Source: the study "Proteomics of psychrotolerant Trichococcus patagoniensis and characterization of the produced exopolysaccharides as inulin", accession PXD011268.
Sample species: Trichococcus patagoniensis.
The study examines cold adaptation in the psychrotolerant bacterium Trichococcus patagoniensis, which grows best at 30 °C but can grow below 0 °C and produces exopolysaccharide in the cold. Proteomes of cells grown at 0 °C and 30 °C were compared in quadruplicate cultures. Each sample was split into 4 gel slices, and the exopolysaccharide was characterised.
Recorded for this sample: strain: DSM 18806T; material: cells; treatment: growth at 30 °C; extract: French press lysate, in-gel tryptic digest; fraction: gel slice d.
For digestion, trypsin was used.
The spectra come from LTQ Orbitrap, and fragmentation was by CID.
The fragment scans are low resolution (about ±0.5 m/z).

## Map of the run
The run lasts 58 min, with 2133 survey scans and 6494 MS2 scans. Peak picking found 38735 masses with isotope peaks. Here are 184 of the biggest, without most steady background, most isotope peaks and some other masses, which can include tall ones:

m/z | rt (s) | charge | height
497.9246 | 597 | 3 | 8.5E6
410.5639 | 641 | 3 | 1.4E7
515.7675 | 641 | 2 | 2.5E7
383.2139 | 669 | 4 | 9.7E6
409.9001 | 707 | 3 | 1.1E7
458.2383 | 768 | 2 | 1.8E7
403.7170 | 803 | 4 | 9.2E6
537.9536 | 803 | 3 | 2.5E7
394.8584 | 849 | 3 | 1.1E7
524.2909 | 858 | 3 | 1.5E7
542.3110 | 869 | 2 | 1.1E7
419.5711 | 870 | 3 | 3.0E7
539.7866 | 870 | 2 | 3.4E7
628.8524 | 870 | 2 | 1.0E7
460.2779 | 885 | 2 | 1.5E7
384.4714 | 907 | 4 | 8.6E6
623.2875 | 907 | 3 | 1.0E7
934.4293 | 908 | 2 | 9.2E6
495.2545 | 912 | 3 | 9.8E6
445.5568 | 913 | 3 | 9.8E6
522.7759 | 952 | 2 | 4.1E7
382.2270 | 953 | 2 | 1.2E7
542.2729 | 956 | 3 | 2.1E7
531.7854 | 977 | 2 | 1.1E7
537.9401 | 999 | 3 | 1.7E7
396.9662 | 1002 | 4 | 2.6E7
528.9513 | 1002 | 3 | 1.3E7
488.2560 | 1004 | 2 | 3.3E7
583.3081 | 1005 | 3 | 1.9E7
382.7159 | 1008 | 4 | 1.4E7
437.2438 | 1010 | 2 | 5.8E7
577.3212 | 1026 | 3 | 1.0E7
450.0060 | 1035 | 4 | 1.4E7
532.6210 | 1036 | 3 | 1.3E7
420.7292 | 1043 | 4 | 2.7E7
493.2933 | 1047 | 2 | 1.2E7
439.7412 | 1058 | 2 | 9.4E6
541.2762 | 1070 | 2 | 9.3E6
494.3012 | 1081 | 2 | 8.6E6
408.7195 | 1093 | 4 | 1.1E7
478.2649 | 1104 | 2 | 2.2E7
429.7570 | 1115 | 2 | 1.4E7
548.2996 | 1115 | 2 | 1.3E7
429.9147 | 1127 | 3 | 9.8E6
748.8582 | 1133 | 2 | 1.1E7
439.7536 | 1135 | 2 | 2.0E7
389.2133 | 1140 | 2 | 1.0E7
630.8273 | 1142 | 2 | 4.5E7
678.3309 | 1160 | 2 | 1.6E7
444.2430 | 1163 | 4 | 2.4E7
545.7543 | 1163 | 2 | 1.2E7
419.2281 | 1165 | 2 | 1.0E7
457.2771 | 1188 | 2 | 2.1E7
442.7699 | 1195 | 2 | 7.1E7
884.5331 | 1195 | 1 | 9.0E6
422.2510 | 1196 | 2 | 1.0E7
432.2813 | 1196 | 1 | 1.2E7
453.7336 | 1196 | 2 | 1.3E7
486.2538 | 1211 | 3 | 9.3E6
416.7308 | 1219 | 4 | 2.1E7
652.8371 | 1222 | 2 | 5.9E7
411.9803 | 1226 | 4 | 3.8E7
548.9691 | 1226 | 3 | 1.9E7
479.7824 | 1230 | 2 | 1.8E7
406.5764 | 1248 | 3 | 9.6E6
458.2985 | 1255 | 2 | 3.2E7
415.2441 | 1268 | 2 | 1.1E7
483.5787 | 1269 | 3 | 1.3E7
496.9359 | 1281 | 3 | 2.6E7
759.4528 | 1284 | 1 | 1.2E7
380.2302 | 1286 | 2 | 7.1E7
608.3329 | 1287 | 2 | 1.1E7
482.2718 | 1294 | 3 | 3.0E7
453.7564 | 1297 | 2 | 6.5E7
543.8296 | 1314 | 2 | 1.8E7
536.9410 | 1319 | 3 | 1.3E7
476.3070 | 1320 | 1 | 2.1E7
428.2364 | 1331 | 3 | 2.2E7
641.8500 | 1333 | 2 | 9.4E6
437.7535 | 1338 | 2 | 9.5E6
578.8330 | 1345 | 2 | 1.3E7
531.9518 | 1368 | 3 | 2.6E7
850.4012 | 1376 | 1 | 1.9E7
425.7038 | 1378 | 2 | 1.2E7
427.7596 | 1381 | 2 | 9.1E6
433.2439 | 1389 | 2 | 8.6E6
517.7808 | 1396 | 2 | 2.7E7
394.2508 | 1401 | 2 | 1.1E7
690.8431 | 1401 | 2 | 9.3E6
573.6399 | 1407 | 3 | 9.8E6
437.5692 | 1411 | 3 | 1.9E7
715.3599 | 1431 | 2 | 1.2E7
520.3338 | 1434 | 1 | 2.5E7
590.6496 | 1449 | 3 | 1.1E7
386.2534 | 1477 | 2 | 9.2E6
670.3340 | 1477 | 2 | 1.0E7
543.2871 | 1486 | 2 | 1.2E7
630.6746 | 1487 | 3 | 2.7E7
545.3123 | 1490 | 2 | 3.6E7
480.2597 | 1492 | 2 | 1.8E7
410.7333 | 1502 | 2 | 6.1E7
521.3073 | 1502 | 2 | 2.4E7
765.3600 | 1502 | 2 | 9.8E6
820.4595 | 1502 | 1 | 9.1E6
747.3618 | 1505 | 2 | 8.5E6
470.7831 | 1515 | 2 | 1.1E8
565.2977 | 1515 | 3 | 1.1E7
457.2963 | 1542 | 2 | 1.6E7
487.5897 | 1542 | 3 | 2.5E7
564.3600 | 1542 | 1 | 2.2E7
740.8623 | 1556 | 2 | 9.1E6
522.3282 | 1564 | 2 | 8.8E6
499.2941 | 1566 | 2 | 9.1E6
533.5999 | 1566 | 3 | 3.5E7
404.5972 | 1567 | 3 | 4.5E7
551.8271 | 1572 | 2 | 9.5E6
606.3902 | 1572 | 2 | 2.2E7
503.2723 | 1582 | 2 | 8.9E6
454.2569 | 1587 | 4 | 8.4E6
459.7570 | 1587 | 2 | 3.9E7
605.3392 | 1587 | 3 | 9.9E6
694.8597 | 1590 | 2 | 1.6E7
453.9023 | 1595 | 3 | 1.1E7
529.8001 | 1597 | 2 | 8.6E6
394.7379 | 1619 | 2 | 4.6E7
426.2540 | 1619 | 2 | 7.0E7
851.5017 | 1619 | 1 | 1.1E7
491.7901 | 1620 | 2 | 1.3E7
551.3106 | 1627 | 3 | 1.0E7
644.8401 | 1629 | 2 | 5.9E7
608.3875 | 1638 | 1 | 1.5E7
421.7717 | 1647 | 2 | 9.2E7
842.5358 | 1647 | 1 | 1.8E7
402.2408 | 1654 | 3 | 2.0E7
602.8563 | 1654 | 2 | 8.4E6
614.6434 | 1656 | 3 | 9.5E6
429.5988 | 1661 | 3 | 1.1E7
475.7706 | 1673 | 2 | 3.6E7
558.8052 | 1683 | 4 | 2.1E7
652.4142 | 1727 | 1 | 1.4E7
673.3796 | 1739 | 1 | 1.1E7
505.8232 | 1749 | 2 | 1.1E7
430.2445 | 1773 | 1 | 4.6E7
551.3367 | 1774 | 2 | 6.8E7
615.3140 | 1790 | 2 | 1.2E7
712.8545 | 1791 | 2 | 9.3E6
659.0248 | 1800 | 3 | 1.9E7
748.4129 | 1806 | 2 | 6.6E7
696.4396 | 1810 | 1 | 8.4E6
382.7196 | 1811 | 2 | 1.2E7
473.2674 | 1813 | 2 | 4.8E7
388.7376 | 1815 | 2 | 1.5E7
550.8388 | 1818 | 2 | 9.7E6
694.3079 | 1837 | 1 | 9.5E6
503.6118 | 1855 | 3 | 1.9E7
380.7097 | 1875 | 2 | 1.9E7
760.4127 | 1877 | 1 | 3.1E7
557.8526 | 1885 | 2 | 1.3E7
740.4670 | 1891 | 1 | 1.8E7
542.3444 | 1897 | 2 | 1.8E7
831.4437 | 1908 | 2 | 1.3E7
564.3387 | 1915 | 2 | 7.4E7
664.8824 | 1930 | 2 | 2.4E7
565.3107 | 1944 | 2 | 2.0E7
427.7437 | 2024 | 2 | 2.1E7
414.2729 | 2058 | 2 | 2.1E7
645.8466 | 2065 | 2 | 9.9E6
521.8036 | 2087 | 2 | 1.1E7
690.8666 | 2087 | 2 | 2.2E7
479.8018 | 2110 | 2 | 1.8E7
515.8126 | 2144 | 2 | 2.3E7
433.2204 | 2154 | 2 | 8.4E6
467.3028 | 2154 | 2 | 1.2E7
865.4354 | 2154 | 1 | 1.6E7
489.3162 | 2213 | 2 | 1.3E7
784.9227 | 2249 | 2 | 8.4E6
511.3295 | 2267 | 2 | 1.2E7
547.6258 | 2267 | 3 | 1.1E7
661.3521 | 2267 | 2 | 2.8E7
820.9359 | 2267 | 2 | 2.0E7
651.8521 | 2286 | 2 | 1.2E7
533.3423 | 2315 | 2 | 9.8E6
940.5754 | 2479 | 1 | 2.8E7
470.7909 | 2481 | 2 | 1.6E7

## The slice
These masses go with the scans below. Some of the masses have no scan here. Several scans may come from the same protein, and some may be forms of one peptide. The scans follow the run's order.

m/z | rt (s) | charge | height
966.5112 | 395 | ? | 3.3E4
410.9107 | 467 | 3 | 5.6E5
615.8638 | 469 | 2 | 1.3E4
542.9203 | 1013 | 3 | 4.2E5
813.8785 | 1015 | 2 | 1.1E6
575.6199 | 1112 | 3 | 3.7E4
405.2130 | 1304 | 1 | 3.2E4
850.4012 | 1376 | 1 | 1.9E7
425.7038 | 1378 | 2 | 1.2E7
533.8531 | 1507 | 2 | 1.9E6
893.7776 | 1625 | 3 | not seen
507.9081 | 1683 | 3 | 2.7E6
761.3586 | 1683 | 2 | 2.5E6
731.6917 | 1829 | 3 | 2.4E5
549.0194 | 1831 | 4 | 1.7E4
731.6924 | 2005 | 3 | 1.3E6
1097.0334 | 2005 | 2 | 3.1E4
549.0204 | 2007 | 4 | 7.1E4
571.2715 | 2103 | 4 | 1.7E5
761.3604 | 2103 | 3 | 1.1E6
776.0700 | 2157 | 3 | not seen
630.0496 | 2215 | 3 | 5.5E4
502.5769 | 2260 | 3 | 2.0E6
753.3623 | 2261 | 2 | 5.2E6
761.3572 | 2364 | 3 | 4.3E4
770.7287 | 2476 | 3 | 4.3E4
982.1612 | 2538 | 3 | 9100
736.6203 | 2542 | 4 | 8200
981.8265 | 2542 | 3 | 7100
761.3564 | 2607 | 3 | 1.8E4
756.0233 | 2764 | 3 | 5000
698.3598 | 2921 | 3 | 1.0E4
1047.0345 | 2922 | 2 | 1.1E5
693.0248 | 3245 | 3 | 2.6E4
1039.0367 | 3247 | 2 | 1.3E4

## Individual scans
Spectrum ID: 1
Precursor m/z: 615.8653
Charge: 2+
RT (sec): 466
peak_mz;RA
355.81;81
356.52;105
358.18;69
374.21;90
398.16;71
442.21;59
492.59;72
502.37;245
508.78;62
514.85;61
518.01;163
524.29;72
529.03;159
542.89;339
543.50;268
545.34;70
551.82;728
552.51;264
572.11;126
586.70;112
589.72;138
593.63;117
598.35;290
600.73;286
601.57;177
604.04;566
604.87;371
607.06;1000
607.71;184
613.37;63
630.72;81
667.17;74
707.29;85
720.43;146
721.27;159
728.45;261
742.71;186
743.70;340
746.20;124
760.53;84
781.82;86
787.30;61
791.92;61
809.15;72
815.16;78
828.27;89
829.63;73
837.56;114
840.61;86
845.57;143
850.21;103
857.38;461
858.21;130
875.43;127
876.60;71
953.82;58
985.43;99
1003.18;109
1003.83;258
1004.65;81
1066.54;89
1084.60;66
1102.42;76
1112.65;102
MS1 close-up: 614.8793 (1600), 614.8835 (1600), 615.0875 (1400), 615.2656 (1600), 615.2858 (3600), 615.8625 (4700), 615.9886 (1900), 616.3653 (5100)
Assignment: KVGTVTRDQVK [99%]
Source protein: Large ribosomal subunit protein uL11 (rplK, A0A2T5IJA7)
Fragment ions: precursor-H2O++ (607.06), y10++ (551.82), b8 (857.38), b10++ or y10-H2O++ (542.89), y9 (1003.83), y9++ (502.37), b7 (742.71), y7 (845.57), b8 isotope (858.21), b8-NH3 (840.61), y9 isotope (1004.65), a8 (829.63)

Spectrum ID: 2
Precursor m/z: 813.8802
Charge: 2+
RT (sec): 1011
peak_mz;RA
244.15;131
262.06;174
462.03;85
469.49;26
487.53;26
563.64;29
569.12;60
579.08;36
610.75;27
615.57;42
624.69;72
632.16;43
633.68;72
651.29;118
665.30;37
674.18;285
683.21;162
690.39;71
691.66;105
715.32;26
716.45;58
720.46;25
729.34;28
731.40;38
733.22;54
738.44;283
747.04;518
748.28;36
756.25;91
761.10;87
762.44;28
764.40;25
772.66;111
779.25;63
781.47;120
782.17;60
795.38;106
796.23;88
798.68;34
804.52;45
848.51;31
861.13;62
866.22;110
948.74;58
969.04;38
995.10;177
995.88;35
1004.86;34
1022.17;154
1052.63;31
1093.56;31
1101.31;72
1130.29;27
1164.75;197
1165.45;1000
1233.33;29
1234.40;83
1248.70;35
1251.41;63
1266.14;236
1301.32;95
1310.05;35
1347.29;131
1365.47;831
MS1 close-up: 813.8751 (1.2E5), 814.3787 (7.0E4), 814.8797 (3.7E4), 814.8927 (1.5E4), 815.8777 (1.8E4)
Assignment: M(ox)VEGTARSM(ox)GITVQD [99%]
Source protein: Large ribosomal subunit protein uL11 (rplK, A0A2T5IJA7)
Fragment ions: b11 (1165.45), b13 (1365.47), b14++ (747.04), b9 (995.10), y2 (262.06), b13++ (683.21), y9 (1022.17), b13-H2O (1347.29), y8 (866.22), b7 (761.10), y4 (462.03), y12-NH3 (1234.40), y7 (779.25), y12 (1251.41), a7 (733.22), y6 (632.16), y10 (1093.56), y12-H2O (1233.33)

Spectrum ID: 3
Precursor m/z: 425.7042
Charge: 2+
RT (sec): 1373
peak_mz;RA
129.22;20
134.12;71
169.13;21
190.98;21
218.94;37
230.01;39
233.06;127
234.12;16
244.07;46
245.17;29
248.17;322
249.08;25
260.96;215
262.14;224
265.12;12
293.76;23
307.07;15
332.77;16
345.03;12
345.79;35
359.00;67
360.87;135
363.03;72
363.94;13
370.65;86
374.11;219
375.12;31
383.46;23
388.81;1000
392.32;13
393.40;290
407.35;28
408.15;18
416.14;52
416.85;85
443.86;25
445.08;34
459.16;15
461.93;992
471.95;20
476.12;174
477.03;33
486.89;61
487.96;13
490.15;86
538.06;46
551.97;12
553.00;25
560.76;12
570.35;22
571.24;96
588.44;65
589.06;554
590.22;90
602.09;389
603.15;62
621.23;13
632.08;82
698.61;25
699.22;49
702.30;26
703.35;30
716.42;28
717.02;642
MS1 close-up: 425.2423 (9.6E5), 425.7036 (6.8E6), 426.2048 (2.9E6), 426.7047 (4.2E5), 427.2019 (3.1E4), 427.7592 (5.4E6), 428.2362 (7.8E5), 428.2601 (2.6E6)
Against scan 2, the neutral mass is about 776.35 Da lighter. Shared peaks include scan 2's y2, y4 and y6. Shifted by that mass: scan 2's b9 to 218.94 (b2 here), b11 to 388.81 (b4 here), b13 to 589.06 (b6 here).
Assignment: SMGITVQD [99%]
Source protein: Large ribosomal subunit protein uL11 (rplK, A0A2T5IJA7)
Fragment ions: b4 (388.81), y4 (461.93), b7 (717.02), b6 (589.06), a3 (248.17), y2 (262.14), y3 (360.87), b6-H2O (571.24), b6 isotope (590.22), b5 (490.15), y6 (632.08), b7-H2O (699.22), b2 (218.94), a2 (190.98), b5-H2O (471.95)

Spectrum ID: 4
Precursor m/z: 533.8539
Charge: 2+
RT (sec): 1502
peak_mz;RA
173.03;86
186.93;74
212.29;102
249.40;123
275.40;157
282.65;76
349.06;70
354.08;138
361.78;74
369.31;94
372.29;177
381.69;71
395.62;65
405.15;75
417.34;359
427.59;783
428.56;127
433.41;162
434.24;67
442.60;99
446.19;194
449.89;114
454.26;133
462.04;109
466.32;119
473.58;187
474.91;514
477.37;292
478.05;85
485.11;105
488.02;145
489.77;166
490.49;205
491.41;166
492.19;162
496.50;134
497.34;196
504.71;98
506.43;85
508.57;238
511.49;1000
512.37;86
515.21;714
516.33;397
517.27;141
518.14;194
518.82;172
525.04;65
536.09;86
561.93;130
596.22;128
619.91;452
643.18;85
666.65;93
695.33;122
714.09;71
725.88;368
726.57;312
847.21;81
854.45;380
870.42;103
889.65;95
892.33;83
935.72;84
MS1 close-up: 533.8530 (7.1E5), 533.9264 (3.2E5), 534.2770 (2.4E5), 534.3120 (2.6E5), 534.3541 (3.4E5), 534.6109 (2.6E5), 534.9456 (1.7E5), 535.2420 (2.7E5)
Assignment: LVKLQIPAGK [90%]
Source protein: Large ribosomal subunit protein uL11 (rplK, A0A2T5IJA7)
Fragment ions: y8 (854.45), y7 (726.57), y9++ (477.37), y4 (372.29), y3 (275.40), b4 (454.26), precursor-H2O++ (525.04)

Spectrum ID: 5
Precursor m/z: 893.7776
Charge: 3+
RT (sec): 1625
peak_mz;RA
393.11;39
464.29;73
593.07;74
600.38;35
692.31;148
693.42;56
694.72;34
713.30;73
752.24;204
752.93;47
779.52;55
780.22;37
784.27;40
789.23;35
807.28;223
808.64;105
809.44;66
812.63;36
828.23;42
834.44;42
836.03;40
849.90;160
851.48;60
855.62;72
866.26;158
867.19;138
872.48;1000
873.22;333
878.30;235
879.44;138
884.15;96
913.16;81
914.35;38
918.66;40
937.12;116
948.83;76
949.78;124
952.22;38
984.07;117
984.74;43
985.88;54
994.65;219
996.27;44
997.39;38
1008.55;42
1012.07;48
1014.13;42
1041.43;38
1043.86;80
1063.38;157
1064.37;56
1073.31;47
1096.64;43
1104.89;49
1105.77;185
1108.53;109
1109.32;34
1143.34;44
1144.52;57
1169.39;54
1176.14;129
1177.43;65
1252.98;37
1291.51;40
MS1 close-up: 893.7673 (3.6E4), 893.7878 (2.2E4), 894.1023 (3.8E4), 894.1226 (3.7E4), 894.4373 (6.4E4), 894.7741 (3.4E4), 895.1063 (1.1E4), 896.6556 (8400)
Assignment: DQVKEIAETKM(ox)VDLNAADVEAAM(ox)R [99%]
Source protein: Large ribosomal subunit protein uL11 (rplK, A0A2T5IJA7)
Fragment ions: y8 (878.30), y7 (807.28), b18++ (994.65), b13++ (752.24), b15++ (866.26), y10 (1063.38), y6 (692.31), y8 isotope (879.44), y18++ (984.07), b17++ (937.12), b20++ (1108.53), b14++ (808.64), y16++ (884.15), b8 (913.16), b19++ (1043.86), y5 (593.07), b6 (713.30), y4 (464.29), y10 isotope (1064.37), y6 isotope (693.42), y20++ (1104.89), b7 (784.27), y12 (1291.51), y3 (393.11), b8 isotope (914.35), b23++ (1252.98), y7-H2O (789.23), b5 (600.38), b12++ (694.72)

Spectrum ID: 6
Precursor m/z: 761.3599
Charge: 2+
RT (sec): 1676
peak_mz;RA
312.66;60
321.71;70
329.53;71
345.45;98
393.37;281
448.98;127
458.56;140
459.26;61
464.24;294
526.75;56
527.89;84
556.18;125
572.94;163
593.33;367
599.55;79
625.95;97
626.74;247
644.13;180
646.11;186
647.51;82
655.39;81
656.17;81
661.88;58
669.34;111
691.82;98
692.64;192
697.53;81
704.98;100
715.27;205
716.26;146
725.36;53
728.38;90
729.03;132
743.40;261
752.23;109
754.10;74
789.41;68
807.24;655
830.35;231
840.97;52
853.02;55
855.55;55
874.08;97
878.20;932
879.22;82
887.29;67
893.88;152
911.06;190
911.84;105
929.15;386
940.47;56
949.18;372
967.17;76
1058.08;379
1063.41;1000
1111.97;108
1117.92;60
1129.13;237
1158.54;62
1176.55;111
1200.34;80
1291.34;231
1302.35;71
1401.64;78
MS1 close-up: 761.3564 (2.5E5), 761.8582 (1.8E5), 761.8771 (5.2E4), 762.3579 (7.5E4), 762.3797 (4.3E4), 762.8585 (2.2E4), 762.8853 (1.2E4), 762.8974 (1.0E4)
Compared with scan 5, the neutral mass is about 1157.61 Da lighter. Shared peaks include scan 5's y4, y5, y7, y8, y10 and y12.
Assignment: MVDLNAADVEAAM(ox)R [99%]
Source protein: Large ribosomal subunit protein uL11 (rplK, A0A2T5IJA7)
Fragment ions: y10 (1063.41), y8 (878.20), y7 (807.24), b9 (929.15), b10 (1058.08), y9 (949.18), y5 (593.33), y4 (464.24), b8 (830.35), y12 (1291.34), b7 (715.27), y12++ (646.11), b6 (644.13), b5 (572.94), b5-NH3 (556.18), y11 (1176.55), precursor-H2O++ (752.23), y8 isotope (879.22), b12 (1200.34), y7-H2O (789.41), y11-H2O (1158.54), b4 (459.26)

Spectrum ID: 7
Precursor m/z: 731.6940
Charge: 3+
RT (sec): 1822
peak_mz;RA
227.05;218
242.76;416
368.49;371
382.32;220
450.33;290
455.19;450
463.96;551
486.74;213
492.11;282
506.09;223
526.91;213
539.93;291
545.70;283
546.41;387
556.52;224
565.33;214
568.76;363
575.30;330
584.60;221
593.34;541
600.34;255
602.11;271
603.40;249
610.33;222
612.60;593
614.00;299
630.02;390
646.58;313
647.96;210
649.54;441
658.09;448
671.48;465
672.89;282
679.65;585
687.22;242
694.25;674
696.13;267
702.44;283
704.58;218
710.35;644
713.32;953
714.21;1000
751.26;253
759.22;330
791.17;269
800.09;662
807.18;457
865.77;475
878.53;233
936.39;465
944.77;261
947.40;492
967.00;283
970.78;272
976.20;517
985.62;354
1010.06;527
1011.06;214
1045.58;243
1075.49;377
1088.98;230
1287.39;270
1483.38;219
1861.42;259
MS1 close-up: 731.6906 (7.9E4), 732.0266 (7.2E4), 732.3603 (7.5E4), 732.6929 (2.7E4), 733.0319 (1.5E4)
Compared with scan 5, the neutral mass is about 486.25 Da lighter. Recurring here: that scan's y4, y5 and y7. Moved by the same mass, divided by the ion's charge: scan 5's b17++ to 694.25 (b13++ here), b18++ to 751.26 (b14++ here), b20++ to 865.77 (b16++ here), b23++ to 1010.06 (b19++ here).
Assignment: EIAETKMVDLNAADVEAAM(ox)R [99%]
Source protein: Large ribosomal subunit protein uL11 (rplK, A0A2T5IJA7)
Fragment ions: b13++ (694.25), y4 (463.96), y5 (593.34), b19++ (1010.06), y18++ (976.20), b16++ (865.77), b18++ (936.39), y7 (807.18), b12++ (658.09), b2 (242.76), y12++ (646.58), b11-H2O++ or b11-NH3++ (614.00), y18-H2O++ (967.00), y13++ (696.13), b14++ (751.26), y13-NH3++ or y13-H2O++ (687.22), b10-H2O++ (556.52)

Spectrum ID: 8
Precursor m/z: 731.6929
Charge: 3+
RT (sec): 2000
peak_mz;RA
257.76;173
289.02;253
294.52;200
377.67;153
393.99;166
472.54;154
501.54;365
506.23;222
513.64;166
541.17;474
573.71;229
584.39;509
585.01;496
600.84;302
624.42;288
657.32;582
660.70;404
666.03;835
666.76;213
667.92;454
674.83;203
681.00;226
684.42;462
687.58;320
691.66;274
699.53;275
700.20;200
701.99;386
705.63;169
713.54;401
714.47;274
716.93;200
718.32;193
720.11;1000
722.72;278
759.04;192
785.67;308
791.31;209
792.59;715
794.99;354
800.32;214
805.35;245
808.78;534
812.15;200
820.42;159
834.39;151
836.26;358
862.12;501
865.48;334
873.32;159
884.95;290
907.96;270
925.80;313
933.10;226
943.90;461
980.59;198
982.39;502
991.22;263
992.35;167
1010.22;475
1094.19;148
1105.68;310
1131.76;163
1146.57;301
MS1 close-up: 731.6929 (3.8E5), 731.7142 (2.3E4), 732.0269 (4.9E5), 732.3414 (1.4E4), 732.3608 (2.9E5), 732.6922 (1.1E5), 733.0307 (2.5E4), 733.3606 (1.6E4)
Assignment: EIAETKM(ox)VDLNAADVEAAMR [99%]
Source protein: Large ribosomal subunit protein uL11 (rplK, A0A2T5IJA7)
Fragment ions: b15++ (808.78), y16+++ (584.39), b19++ (1010.22), b13++ (701.99), b10 (1146.57), b10++ (573.71), b12++ (666.76), y7 (791.31), b16++ (873.32)

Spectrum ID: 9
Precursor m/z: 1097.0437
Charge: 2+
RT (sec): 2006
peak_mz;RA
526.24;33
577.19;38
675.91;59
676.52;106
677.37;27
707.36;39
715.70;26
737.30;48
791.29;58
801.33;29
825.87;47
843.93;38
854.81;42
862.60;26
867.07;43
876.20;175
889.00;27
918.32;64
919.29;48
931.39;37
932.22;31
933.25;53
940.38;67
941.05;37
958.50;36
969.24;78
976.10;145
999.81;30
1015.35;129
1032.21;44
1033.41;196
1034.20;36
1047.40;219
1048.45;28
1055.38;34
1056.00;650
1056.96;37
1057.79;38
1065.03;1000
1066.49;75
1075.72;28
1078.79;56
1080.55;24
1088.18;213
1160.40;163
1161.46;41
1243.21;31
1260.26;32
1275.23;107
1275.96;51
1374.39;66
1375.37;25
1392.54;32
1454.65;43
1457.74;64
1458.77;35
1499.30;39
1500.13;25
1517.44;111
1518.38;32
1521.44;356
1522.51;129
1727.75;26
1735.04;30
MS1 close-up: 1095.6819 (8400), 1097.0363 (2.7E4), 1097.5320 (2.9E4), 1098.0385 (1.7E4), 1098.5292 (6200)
Assignment: EIAETKM(ox)VDLNAADVEAAMR [90%]
Source protein: Large ribosomal subunit protein uL11 (rplK, A0A2T5IJA7)
Fragment ions: y14 (1521.44), y10 (1047.40), precursor-H2O++ (1088.18), b9 (1033.41), y16++ (876.20), y11 (1160.40), y18++ (976.10), y14 isotope (1522.51), b9-H2O (1015.35), b14 (1517.44), y12 (1275.23), y6 (676.52), y17++ (940.38), b8 (918.32), y9 (933.25), b8 isotope (919.29), y11 isotope (1161.46), y5 (577.19), b5-H2O (526.24), b14 isotope (1518.38), b7-H2O (801.33), y10 isotope (1048.45), y6 isotope (677.37), b16-H2O (1727.75)

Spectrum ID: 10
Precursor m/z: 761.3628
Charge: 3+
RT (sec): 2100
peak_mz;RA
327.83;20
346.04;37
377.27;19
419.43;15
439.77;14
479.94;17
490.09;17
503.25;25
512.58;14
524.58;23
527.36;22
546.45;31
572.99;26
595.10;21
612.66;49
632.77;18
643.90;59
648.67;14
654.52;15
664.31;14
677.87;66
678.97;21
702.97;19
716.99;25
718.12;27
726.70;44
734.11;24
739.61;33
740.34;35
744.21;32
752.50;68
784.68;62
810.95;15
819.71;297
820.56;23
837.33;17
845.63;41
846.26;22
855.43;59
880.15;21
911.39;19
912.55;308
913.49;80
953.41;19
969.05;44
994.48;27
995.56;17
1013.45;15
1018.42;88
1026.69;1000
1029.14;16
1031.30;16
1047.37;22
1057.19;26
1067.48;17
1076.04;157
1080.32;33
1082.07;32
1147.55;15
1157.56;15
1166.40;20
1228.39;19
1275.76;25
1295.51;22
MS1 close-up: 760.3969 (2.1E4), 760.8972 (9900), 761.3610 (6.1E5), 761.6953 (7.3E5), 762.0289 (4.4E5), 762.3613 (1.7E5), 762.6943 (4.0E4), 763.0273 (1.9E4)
Against scan 6, this peptide measures about 760.36 Da heavier. The peaks in common include that scan's b5 and b6. Moved by the same mass, divided by the ion's charge: scan 6's y12++ to 1026.69 (y19++ here).
Assignment: MVDLNAADVEAAM(ox)RM(ox)VEGTAR [99%]
Source protein: Large ribosomal subunit protein uL11 (rplK, A0A2T5IJA7)
Fragment ions: y19++ (1026.69), y17++ (912.55), y15++ (819.71), y20++ (1076.04), y16++ (855.43), b6 (643.90), y11++ (612.66), y13++ (726.70), b3 (346.04), b5 (572.99), b3-H2O (327.83)

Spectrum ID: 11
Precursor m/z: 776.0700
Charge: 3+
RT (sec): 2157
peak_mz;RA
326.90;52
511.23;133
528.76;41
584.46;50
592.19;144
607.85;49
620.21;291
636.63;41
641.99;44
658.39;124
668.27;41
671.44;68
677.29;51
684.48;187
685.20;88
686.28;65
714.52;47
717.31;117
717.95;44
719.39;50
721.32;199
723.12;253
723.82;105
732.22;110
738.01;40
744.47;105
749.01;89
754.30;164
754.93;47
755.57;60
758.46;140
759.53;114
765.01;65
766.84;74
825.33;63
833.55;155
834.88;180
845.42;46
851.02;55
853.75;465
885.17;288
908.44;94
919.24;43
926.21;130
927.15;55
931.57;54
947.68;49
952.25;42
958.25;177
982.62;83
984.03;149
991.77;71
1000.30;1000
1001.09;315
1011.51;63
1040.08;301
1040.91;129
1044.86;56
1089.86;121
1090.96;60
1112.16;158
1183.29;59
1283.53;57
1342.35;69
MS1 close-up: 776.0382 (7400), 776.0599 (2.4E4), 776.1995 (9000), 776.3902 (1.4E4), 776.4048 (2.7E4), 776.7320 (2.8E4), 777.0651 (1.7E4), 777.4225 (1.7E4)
Assignment: ASPAPPVGPALGQAQVNIM(ox)GFC(cam)K [90%]
Source protein: Large ribosomal subunit protein uL11 (rplK, A0A2T5IJA7)
Fragment ions: y19++ (1000.30), y16++ (853.75), b7 (620.21), y7 (885.17), b16++ (721.32), y12++ (684.48), b18++ (834.88), b11 (958.25), y9 (1112.16), y8 (984.03), y10++ or a7 (592.19), y4 (511.23), b19++ (908.44), b15 (1342.35), y15++ (825.33), y10 (1183.29), b4 (326.90), b8 (677.29), b14++ (607.85)

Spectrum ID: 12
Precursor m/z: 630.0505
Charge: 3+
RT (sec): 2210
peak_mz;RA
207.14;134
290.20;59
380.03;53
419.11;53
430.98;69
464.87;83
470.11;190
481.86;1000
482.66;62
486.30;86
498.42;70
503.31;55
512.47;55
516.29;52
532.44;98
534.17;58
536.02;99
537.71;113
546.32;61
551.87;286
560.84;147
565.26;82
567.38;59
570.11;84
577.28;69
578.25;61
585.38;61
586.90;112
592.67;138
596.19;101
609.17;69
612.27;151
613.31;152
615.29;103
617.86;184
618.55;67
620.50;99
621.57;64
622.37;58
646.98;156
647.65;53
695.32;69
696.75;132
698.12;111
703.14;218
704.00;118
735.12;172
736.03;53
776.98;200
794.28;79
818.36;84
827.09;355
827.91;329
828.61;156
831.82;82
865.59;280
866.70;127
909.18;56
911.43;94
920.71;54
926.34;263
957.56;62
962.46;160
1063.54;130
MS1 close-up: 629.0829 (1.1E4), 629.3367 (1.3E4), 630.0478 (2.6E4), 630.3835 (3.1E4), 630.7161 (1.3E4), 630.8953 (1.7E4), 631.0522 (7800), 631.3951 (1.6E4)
Assignment: SFTFITKTPPAPVLLKK [99%]
Source protein: Large ribosomal subunit protein uL11 (rplK, A0A2T5IJA7)
Fragment ions: y9++ (481.86), y15++ (827.09), b10-H2O++ or y15+++ (551.87), y8 (865.59), b8 (926.34), y14++ (776.98), y9 (962.46), y12++ (646.98), b10++ (560.84), a2 (207.14), y10 (1063.54), y8 isotope (866.70), y10++ (532.44), b9-H2O++ (503.31)

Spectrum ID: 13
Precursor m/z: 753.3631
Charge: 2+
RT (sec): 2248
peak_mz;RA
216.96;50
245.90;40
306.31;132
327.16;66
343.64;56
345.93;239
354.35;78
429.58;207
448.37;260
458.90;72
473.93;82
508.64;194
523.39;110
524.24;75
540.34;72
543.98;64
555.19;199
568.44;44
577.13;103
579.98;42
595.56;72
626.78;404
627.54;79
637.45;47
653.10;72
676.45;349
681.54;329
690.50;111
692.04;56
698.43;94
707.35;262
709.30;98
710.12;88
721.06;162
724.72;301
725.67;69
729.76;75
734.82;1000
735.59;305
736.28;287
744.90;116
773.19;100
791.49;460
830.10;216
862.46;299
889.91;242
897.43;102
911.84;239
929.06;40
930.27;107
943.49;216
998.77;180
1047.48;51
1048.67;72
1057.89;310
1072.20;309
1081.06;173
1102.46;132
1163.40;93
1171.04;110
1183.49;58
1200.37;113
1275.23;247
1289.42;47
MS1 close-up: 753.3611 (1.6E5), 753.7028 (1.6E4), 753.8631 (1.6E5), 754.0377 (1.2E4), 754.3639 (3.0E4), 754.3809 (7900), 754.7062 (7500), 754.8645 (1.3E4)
Relative to scan 6, this peptide measures about 15.99 Da lighter. Shared peaks include that scan's b12. Moved by the same mass: scan 6's y4 to 448.37, y5 to 577.13, y7 to 791.49, y8 to 862.46, y10 to 1047.48.
Assignment: MVDLNAADVEAAMR [99%]
Source protein: Large ribosomal subunit protein uL11 (rplK, A0A2T5IJA7)
Fragment ions: y7 (791.49), y6 (676.45), y8 (862.46), y4 (448.37), b5-H2O (555.19), y2 (306.31), b12 (1200.37), y5 (577.13), b7-NH3 (698.43), b12-NH3 (1183.49), y10 (1047.48)

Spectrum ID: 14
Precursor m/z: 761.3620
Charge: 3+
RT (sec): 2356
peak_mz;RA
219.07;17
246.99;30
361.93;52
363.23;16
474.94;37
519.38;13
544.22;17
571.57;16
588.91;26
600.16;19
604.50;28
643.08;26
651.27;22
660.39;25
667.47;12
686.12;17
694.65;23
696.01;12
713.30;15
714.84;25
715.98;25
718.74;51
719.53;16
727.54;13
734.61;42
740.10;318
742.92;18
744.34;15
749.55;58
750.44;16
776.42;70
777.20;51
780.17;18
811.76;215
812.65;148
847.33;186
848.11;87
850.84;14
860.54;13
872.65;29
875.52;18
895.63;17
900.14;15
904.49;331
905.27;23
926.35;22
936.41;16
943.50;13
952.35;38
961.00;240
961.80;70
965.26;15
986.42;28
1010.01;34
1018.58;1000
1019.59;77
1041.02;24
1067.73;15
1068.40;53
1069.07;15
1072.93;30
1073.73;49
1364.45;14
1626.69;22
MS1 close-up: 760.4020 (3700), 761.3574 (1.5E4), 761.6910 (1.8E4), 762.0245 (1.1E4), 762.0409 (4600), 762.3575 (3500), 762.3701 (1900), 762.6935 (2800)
Assignment: M(ox)VDLNAADVEAAMRM(ox)VEGTAR [50%]; else M(ox)VDLNAADVEAAM(ox)RMVEGTAR [50%]
Source protein: Large ribosomal subunit protein uL11 (rplK, A0A2T5IJA7)
Fragment ions for the leading candidate: y19++ (1018.58), y17++ (904.49), y18++ (961.00), y15++ (811.76), y16++ (847.33), y14++ (776.42), y20++ (1068.40), b3 (361.93), y13++ (718.74), b4 (474.94), b2 (246.99), y11++ (604.50), b6-NH3 (643.08), b5 (588.91)

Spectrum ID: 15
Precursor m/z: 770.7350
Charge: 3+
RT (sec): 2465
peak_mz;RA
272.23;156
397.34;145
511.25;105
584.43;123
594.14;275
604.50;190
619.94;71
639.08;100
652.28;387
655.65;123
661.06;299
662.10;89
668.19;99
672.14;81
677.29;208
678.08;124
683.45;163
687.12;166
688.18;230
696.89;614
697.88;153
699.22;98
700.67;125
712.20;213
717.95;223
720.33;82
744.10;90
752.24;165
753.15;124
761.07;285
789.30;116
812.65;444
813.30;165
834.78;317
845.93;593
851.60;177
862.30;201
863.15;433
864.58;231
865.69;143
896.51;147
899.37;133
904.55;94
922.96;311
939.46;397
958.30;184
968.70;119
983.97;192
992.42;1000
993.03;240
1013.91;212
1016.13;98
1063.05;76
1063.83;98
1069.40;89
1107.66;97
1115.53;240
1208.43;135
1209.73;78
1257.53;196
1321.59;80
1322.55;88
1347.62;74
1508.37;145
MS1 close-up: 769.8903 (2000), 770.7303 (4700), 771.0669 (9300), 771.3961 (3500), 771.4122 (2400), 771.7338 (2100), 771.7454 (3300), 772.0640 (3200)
Compared with scan 11, the neutral mass is about 16.01 Da lighter. The peaks in common include scan 11's b8, b11, b18++ and y4. Moved by the same mass, divided by the ion's charge: that scan's y16++ to 845.93, y19++ to 992.42.
Assignment: ASPAPPVGPALGQAQVNIMGFC(cam)K [90%]
Source protein: Large ribosomal subunit protein uL11 (rplK, A0A2T5IJA7)
Fragment ions: y19++ (992.42), y16++ (845.93), b18++ (834.78), b8 (677.29), b11 (958.30), y10++ (584.43), y4 (511.25), b15++ (672.14)

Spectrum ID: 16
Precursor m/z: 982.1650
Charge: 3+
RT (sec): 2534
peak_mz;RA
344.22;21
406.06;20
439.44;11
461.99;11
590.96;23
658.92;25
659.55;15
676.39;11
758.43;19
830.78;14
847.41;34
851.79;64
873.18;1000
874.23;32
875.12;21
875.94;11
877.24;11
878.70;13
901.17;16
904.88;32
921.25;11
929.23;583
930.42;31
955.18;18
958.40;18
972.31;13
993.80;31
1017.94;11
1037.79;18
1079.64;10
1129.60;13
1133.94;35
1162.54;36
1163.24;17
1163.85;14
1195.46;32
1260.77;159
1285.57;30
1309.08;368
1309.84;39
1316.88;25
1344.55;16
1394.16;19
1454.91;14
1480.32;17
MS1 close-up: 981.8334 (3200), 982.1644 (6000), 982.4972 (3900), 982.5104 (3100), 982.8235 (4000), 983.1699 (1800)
Assignment: ASPAPPVGPALGQAQVNIM(ox)GFC(cam)KEFNAR picked at isotope +1 [90%]
Source protein: Large ribosomal subunit protein uL11 (rplK, A0A2T5IJA7)
Fragment ions: y24+++ (873.18), y26+++ (929.23), y24++ (1309.08), y23++ (1260.77), y21++ (1162.54), y20++ (1133.94), y17++ (993.80)

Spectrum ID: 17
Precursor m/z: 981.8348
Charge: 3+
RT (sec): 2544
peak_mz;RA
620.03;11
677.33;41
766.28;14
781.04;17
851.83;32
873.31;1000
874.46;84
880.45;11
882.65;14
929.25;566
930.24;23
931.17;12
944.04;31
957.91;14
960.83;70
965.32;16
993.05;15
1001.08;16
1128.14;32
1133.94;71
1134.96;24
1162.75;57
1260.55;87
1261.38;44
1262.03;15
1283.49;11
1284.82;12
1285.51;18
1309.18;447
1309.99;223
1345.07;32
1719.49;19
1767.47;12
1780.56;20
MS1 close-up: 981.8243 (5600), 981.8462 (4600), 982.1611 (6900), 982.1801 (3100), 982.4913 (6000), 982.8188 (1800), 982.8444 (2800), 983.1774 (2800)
Against scan 11, this peptide measures about 617.29 Da heavier. The peaks in common include that scan's b8. Shifted by that mass, divided by the ion's charge: that scan's y15++ to 1133.94 (y20++ here), y16++ to 1162.75 (y21++ here), y19++ to 1309.18 (y24++ here).
Assignment: ASPAPPVGPALGQAQVNIM(ox)GFC(cam)KEFNAR [90%]
Source protein: Large ribosomal subunit protein uL11 (rplK, A0A2T5IJA7)
Fragment ions: y24+++ (873.31), y26+++ (929.25), y24++ (1309.18), y23++ (1260.55), y20++ (1133.94), y21++ (1162.75), b8 (677.33), y25++ (1345.07)

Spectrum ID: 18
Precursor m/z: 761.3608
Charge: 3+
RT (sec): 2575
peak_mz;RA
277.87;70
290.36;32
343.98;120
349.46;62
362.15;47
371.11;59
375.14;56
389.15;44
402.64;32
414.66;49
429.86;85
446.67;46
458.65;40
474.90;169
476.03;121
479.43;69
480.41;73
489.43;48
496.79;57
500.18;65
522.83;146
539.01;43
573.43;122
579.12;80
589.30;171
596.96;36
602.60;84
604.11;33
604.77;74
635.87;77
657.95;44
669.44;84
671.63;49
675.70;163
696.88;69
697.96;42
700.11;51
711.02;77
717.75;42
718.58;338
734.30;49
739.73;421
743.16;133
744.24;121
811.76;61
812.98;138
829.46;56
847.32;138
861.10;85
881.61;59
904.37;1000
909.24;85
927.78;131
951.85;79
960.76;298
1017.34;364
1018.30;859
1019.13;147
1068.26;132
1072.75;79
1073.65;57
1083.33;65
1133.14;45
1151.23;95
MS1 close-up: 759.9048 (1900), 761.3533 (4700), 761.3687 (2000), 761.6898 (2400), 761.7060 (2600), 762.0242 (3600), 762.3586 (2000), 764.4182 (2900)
Assignment: M(ox)VDLNAADVEAAMRM(ox)VEGTAR [65%]; else M(ox)VDLNAADVEAAM(ox)RMVEGTAR [35%]
Source protein: Large ribosomal subunit protein uL11 (rplK, A0A2T5IJA7)
Fragment ions for the leading candidate: y17++ (904.37), y19++ (1018.30), y13++ (718.58), y18++ (960.76), b5 (589.30), y16++ (847.32), y20++ (1068.26), b11++ (573.43), b3-H2O (343.98), y12++ (669.44), y11++ (604.77), b3 (362.15)

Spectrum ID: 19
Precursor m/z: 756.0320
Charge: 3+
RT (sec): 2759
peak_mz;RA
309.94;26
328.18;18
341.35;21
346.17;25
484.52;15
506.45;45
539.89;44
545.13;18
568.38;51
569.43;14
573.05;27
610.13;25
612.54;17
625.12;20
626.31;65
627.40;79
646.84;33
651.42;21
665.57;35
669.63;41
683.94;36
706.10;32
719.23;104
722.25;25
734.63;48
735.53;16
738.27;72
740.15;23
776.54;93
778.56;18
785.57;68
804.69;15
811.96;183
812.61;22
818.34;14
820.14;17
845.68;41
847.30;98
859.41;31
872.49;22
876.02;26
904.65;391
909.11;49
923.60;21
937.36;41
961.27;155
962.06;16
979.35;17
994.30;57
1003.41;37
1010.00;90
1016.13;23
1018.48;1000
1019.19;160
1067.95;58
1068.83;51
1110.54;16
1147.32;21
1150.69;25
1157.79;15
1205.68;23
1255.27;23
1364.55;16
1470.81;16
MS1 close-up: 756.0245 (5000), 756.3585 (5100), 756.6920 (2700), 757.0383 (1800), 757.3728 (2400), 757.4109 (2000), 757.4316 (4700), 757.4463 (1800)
Compared with scan 10, this peptide measures about 15.99 Da lighter. The peaks in common include that scan's b3. Moved by the same mass, divided by the ion's charge: that scan's y15++ to 811.96, y16++ to 847.30, y17++ to 904.65, y19++ to 1018.48, y20++ to 1067.95.
Assignment: MVDLNAADVEAAMRM(ox)VEGTAR [55%]; else MVDLNAADVEAAM(ox)RMVEGTAR [45%]
Source protein: Large ribosomal subunit protein uL11 (rplK, A0A2T5IJA7)
Fragment ions for the leading candidate: y19++ (1018.48), y17++ (904.65), y15++ (811.96), y18++ (961.27), y13++ (719.23), y16++ (847.30), y14++ (776.54), b6-H2O (626.31), y20++ (1067.95), y12++ (669.63), b3 (346.17)

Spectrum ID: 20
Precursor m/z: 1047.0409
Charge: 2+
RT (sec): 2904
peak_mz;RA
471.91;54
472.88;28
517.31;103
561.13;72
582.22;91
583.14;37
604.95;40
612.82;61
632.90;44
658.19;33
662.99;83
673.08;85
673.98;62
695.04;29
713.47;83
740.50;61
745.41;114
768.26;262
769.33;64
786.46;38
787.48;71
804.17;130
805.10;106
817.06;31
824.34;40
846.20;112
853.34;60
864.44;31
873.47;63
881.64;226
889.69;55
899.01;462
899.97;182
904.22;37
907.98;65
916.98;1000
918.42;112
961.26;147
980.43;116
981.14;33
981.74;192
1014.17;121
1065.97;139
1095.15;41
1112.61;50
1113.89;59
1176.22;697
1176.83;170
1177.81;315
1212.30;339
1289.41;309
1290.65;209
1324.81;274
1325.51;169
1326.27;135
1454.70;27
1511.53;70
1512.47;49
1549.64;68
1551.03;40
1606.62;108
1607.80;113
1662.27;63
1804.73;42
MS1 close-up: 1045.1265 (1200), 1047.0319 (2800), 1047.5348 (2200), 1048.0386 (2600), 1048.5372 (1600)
Assignment: TADQAGM(ox)IIPVVISVYEDR [99%]
Source protein: Large ribosomal subunit protein uL11 (rplK, A0A2T5IJA7)
Fragment ions: b9 (916.98), y10 (1176.22), b12 (1212.30), y11 (1289.41), y6 (768.26), b13 (1325.51), y17++ (961.26), b8 (804.17), b10 (1014.17), y8 (980.43), y14 isotope (1607.80), y14 (1606.62), y4 (582.22), b7-H2O (673.08), a7 or y5-H2O (662.99), b15 (1511.53), y13 (1549.64), y6 isotope (769.33), b15 isotope (1512.47), y4 isotope (583.14)

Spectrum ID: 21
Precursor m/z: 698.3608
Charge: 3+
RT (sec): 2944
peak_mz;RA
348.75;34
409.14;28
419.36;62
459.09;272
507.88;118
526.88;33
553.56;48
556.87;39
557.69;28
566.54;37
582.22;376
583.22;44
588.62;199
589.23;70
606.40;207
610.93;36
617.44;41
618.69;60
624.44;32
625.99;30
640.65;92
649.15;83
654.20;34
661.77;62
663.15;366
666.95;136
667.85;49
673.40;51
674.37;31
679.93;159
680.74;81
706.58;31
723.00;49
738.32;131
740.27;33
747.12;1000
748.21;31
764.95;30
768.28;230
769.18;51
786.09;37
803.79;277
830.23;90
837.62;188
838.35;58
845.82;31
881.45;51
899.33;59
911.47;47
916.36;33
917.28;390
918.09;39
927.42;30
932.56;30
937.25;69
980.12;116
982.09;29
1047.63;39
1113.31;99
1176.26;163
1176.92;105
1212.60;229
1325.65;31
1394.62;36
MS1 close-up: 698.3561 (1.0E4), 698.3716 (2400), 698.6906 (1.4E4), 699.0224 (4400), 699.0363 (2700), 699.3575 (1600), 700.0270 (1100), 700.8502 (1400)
Same neutral mass as scan 20, in a different charge state. The peaks in common include that scan's b9, b12, b13, y4, y6 and y8.
Assignment: TADQAGM(ox)IIPVVISVYEDR [90%]
Source protein: Large ribosomal subunit protein uL11 (rplK, A0A2T5IJA7)
Fragment ions: b15-H2O++ (747.12), b9 (917.28), y4 (582.22), y14++ (803.79), b9++ or a5 (459.09), y6 (768.28), b12 (1212.60), y10++ (588.62), b16++ (837.62), b10++ (507.88), y8 (980.12), b11 (1113.31), b9-H2O (899.33), y6 isotope (769.18), y7 (881.45), y4 isotope (583.22), b9 isotope (918.09), b14-H2O (1394.62), b13 (1325.65)

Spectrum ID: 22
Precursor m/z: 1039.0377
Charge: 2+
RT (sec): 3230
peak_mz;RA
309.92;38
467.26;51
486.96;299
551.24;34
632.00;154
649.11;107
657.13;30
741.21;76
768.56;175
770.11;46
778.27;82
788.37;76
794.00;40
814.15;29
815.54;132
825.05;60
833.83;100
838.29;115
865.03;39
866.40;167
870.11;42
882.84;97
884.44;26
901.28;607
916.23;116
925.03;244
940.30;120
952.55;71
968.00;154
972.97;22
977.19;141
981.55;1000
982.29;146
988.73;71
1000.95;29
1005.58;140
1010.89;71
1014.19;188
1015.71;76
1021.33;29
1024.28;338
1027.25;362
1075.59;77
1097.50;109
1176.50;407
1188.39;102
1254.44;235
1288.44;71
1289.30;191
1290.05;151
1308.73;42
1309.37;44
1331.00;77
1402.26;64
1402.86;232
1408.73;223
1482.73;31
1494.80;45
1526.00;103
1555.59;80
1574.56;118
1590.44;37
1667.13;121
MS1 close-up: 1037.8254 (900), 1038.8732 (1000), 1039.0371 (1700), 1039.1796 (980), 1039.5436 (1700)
Compared with scan 20, the neutral mass is about 16.01 Da lighter. The peaks in common include that scan's y10 and y11. Shifted by that mass: that scan's b8 to 788.37, b9 to 901.28.
Assignment: TADQAGMIIPVVISVYEDR [90%]
Source protein: Large ribosomal subunit protein uL11 (rplK, A0A2T5IJA7)
Fragment ions: b9 (901.28), y10 (1176.50), b5 (486.96), y12 (1402.86), y11 (1289.30), b11 (1097.50), b8 (788.37), y18++ (988.73), b8-H2O (770.11), b7-H2O (657.13), b9-NH3 (884.44)

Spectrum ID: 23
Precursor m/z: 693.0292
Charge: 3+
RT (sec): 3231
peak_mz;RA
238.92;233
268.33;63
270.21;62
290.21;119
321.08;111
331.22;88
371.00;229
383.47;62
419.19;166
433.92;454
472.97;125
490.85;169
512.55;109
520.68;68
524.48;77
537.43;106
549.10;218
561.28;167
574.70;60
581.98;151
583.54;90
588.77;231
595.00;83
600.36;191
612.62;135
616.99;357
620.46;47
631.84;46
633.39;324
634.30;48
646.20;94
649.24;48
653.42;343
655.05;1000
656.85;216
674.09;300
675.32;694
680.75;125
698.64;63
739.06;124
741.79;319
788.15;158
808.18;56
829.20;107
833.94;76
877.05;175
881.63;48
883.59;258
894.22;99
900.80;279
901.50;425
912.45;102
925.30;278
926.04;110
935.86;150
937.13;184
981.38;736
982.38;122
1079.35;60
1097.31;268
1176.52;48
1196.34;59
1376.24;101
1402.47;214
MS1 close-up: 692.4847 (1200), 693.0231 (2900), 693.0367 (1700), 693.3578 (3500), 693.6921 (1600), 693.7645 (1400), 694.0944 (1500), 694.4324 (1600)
Same neutral mass as scan 22, in a different charge state and at about the same time. Shared peaks include that scan's b8, b9, b11 and y10.
Assignment: TADQAGMIIPVVISVYEDR [99%]
Source protein: Large ribosomal subunit protein uL11 (rplK, A0A2T5IJA7)
Fragment ions: b13++ (655.05), b7 (675.32), b9 (901.50), b11 (1097.31), y10++ (588.77), b11++ (549.10), y8++ or b10-H2O++ (490.85), y3 (419.19), b8 (788.15), y4 (581.98), y2 (290.21), b17++ (894.22), b13-H2O++ (646.20), b14++ (698.64), b3-H2O (270.21), b12 (1196.34), y10 (1176.52)

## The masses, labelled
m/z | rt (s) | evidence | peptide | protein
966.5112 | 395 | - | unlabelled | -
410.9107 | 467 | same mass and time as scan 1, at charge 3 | KVGTVTRDQVK | rplK
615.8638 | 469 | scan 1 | KVGTVTRDQVK | rplK
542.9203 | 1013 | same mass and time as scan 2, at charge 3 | M(ox)VEGTARSM(ox)GITVQD | rplK
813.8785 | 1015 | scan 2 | M(ox)VEGTARSM(ox)GITVQD | rplK
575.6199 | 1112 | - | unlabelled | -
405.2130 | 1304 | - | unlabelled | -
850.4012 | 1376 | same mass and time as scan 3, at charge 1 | SMGITVQD | rplK
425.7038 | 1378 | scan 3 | SMGITVQD | rplK
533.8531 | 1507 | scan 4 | LVKLQIPAGK | rplK
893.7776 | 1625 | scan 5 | DQVKEIAETKM(ox)VDLNAADVEAAM(ox)R | rplK
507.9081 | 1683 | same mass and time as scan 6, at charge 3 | MVDLNAADVEAAM(ox)R | rplK
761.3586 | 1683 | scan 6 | MVDLNAADVEAAM(ox)R | rplK
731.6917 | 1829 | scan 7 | EIAETKMVDLNAADVEAAM(ox)R | rplK
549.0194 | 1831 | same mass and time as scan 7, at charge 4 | EIAETKMVDLNAADVEAAM(ox)R | rplK
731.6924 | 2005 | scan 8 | EIAETKM(ox)VDLNAADVEAAMR | rplK
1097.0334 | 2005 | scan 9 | EIAETKM(ox)VDLNAADVEAAMR | rplK
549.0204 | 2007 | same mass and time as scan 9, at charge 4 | EIAETKM(ox)VDLNAADVEAAMR | rplK
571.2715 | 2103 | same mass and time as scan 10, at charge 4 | MVDLNAADVEAAM(ox)RM(ox)VEGTAR | rplK
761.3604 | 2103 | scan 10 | MVDLNAADVEAAM(ox)RM(ox)VEGTAR | rplK
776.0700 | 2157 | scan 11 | ASPAPPVGPALGQAQVNIM(ox)GFC(cam)K | rplK
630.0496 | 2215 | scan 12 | SFTFITKTPPAPVLLKK | rplK
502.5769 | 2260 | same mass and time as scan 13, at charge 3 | MVDLNAADVEAAMR | rplK
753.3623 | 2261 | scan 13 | MVDLNAADVEAAMR | rplK
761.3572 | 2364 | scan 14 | M(ox)VDLNAADVEAAMRM(ox)VEGTAR (site uncertain) | rplK
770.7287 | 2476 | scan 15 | ASPAPPVGPALGQAQVNIMGFC(cam)K | rplK
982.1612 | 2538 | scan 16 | ASPAPPVGPALGQAQVNIM(ox)GFC(cam)KEFNAR picked at isotope +1 | rplK
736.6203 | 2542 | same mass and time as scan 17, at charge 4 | ASPAPPVGPALGQAQVNIM(ox)GFC(cam)KEFNAR | rplK
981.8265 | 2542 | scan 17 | ASPAPPVGPALGQAQVNIM(ox)GFC(cam)KEFNAR | rplK
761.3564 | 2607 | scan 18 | M(ox)VDLNAADVEAAMRM(ox)VEGTAR (site uncertain) | rplK
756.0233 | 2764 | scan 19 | MVDLNAADVEAAMRM(ox)VEGTAR (site uncertain) | rplK
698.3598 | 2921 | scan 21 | TADQAGM(ox)IIPVVISVYEDR | rplK
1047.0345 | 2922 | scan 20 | TADQAGM(ox)IIPVVISVYEDR | rplK
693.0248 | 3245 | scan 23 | TADQAGMIIPVVISVYEDR | rplK
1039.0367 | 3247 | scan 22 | TADQAGMIIPVVISVYEDR | rplK

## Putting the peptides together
- Scans 1, 2, 3, 4, 5, 6, 7, 8, 9, 10, 11, 12, 13, 14, 15, 16, 17, 18, 19, 20, 21, 22 and 23: 12 peptides of Large ribosomal subunit protein uL11 (rplK, A0A2T5IJA7). These scans cover residues 8-81 and 96-141 of its 141 residues.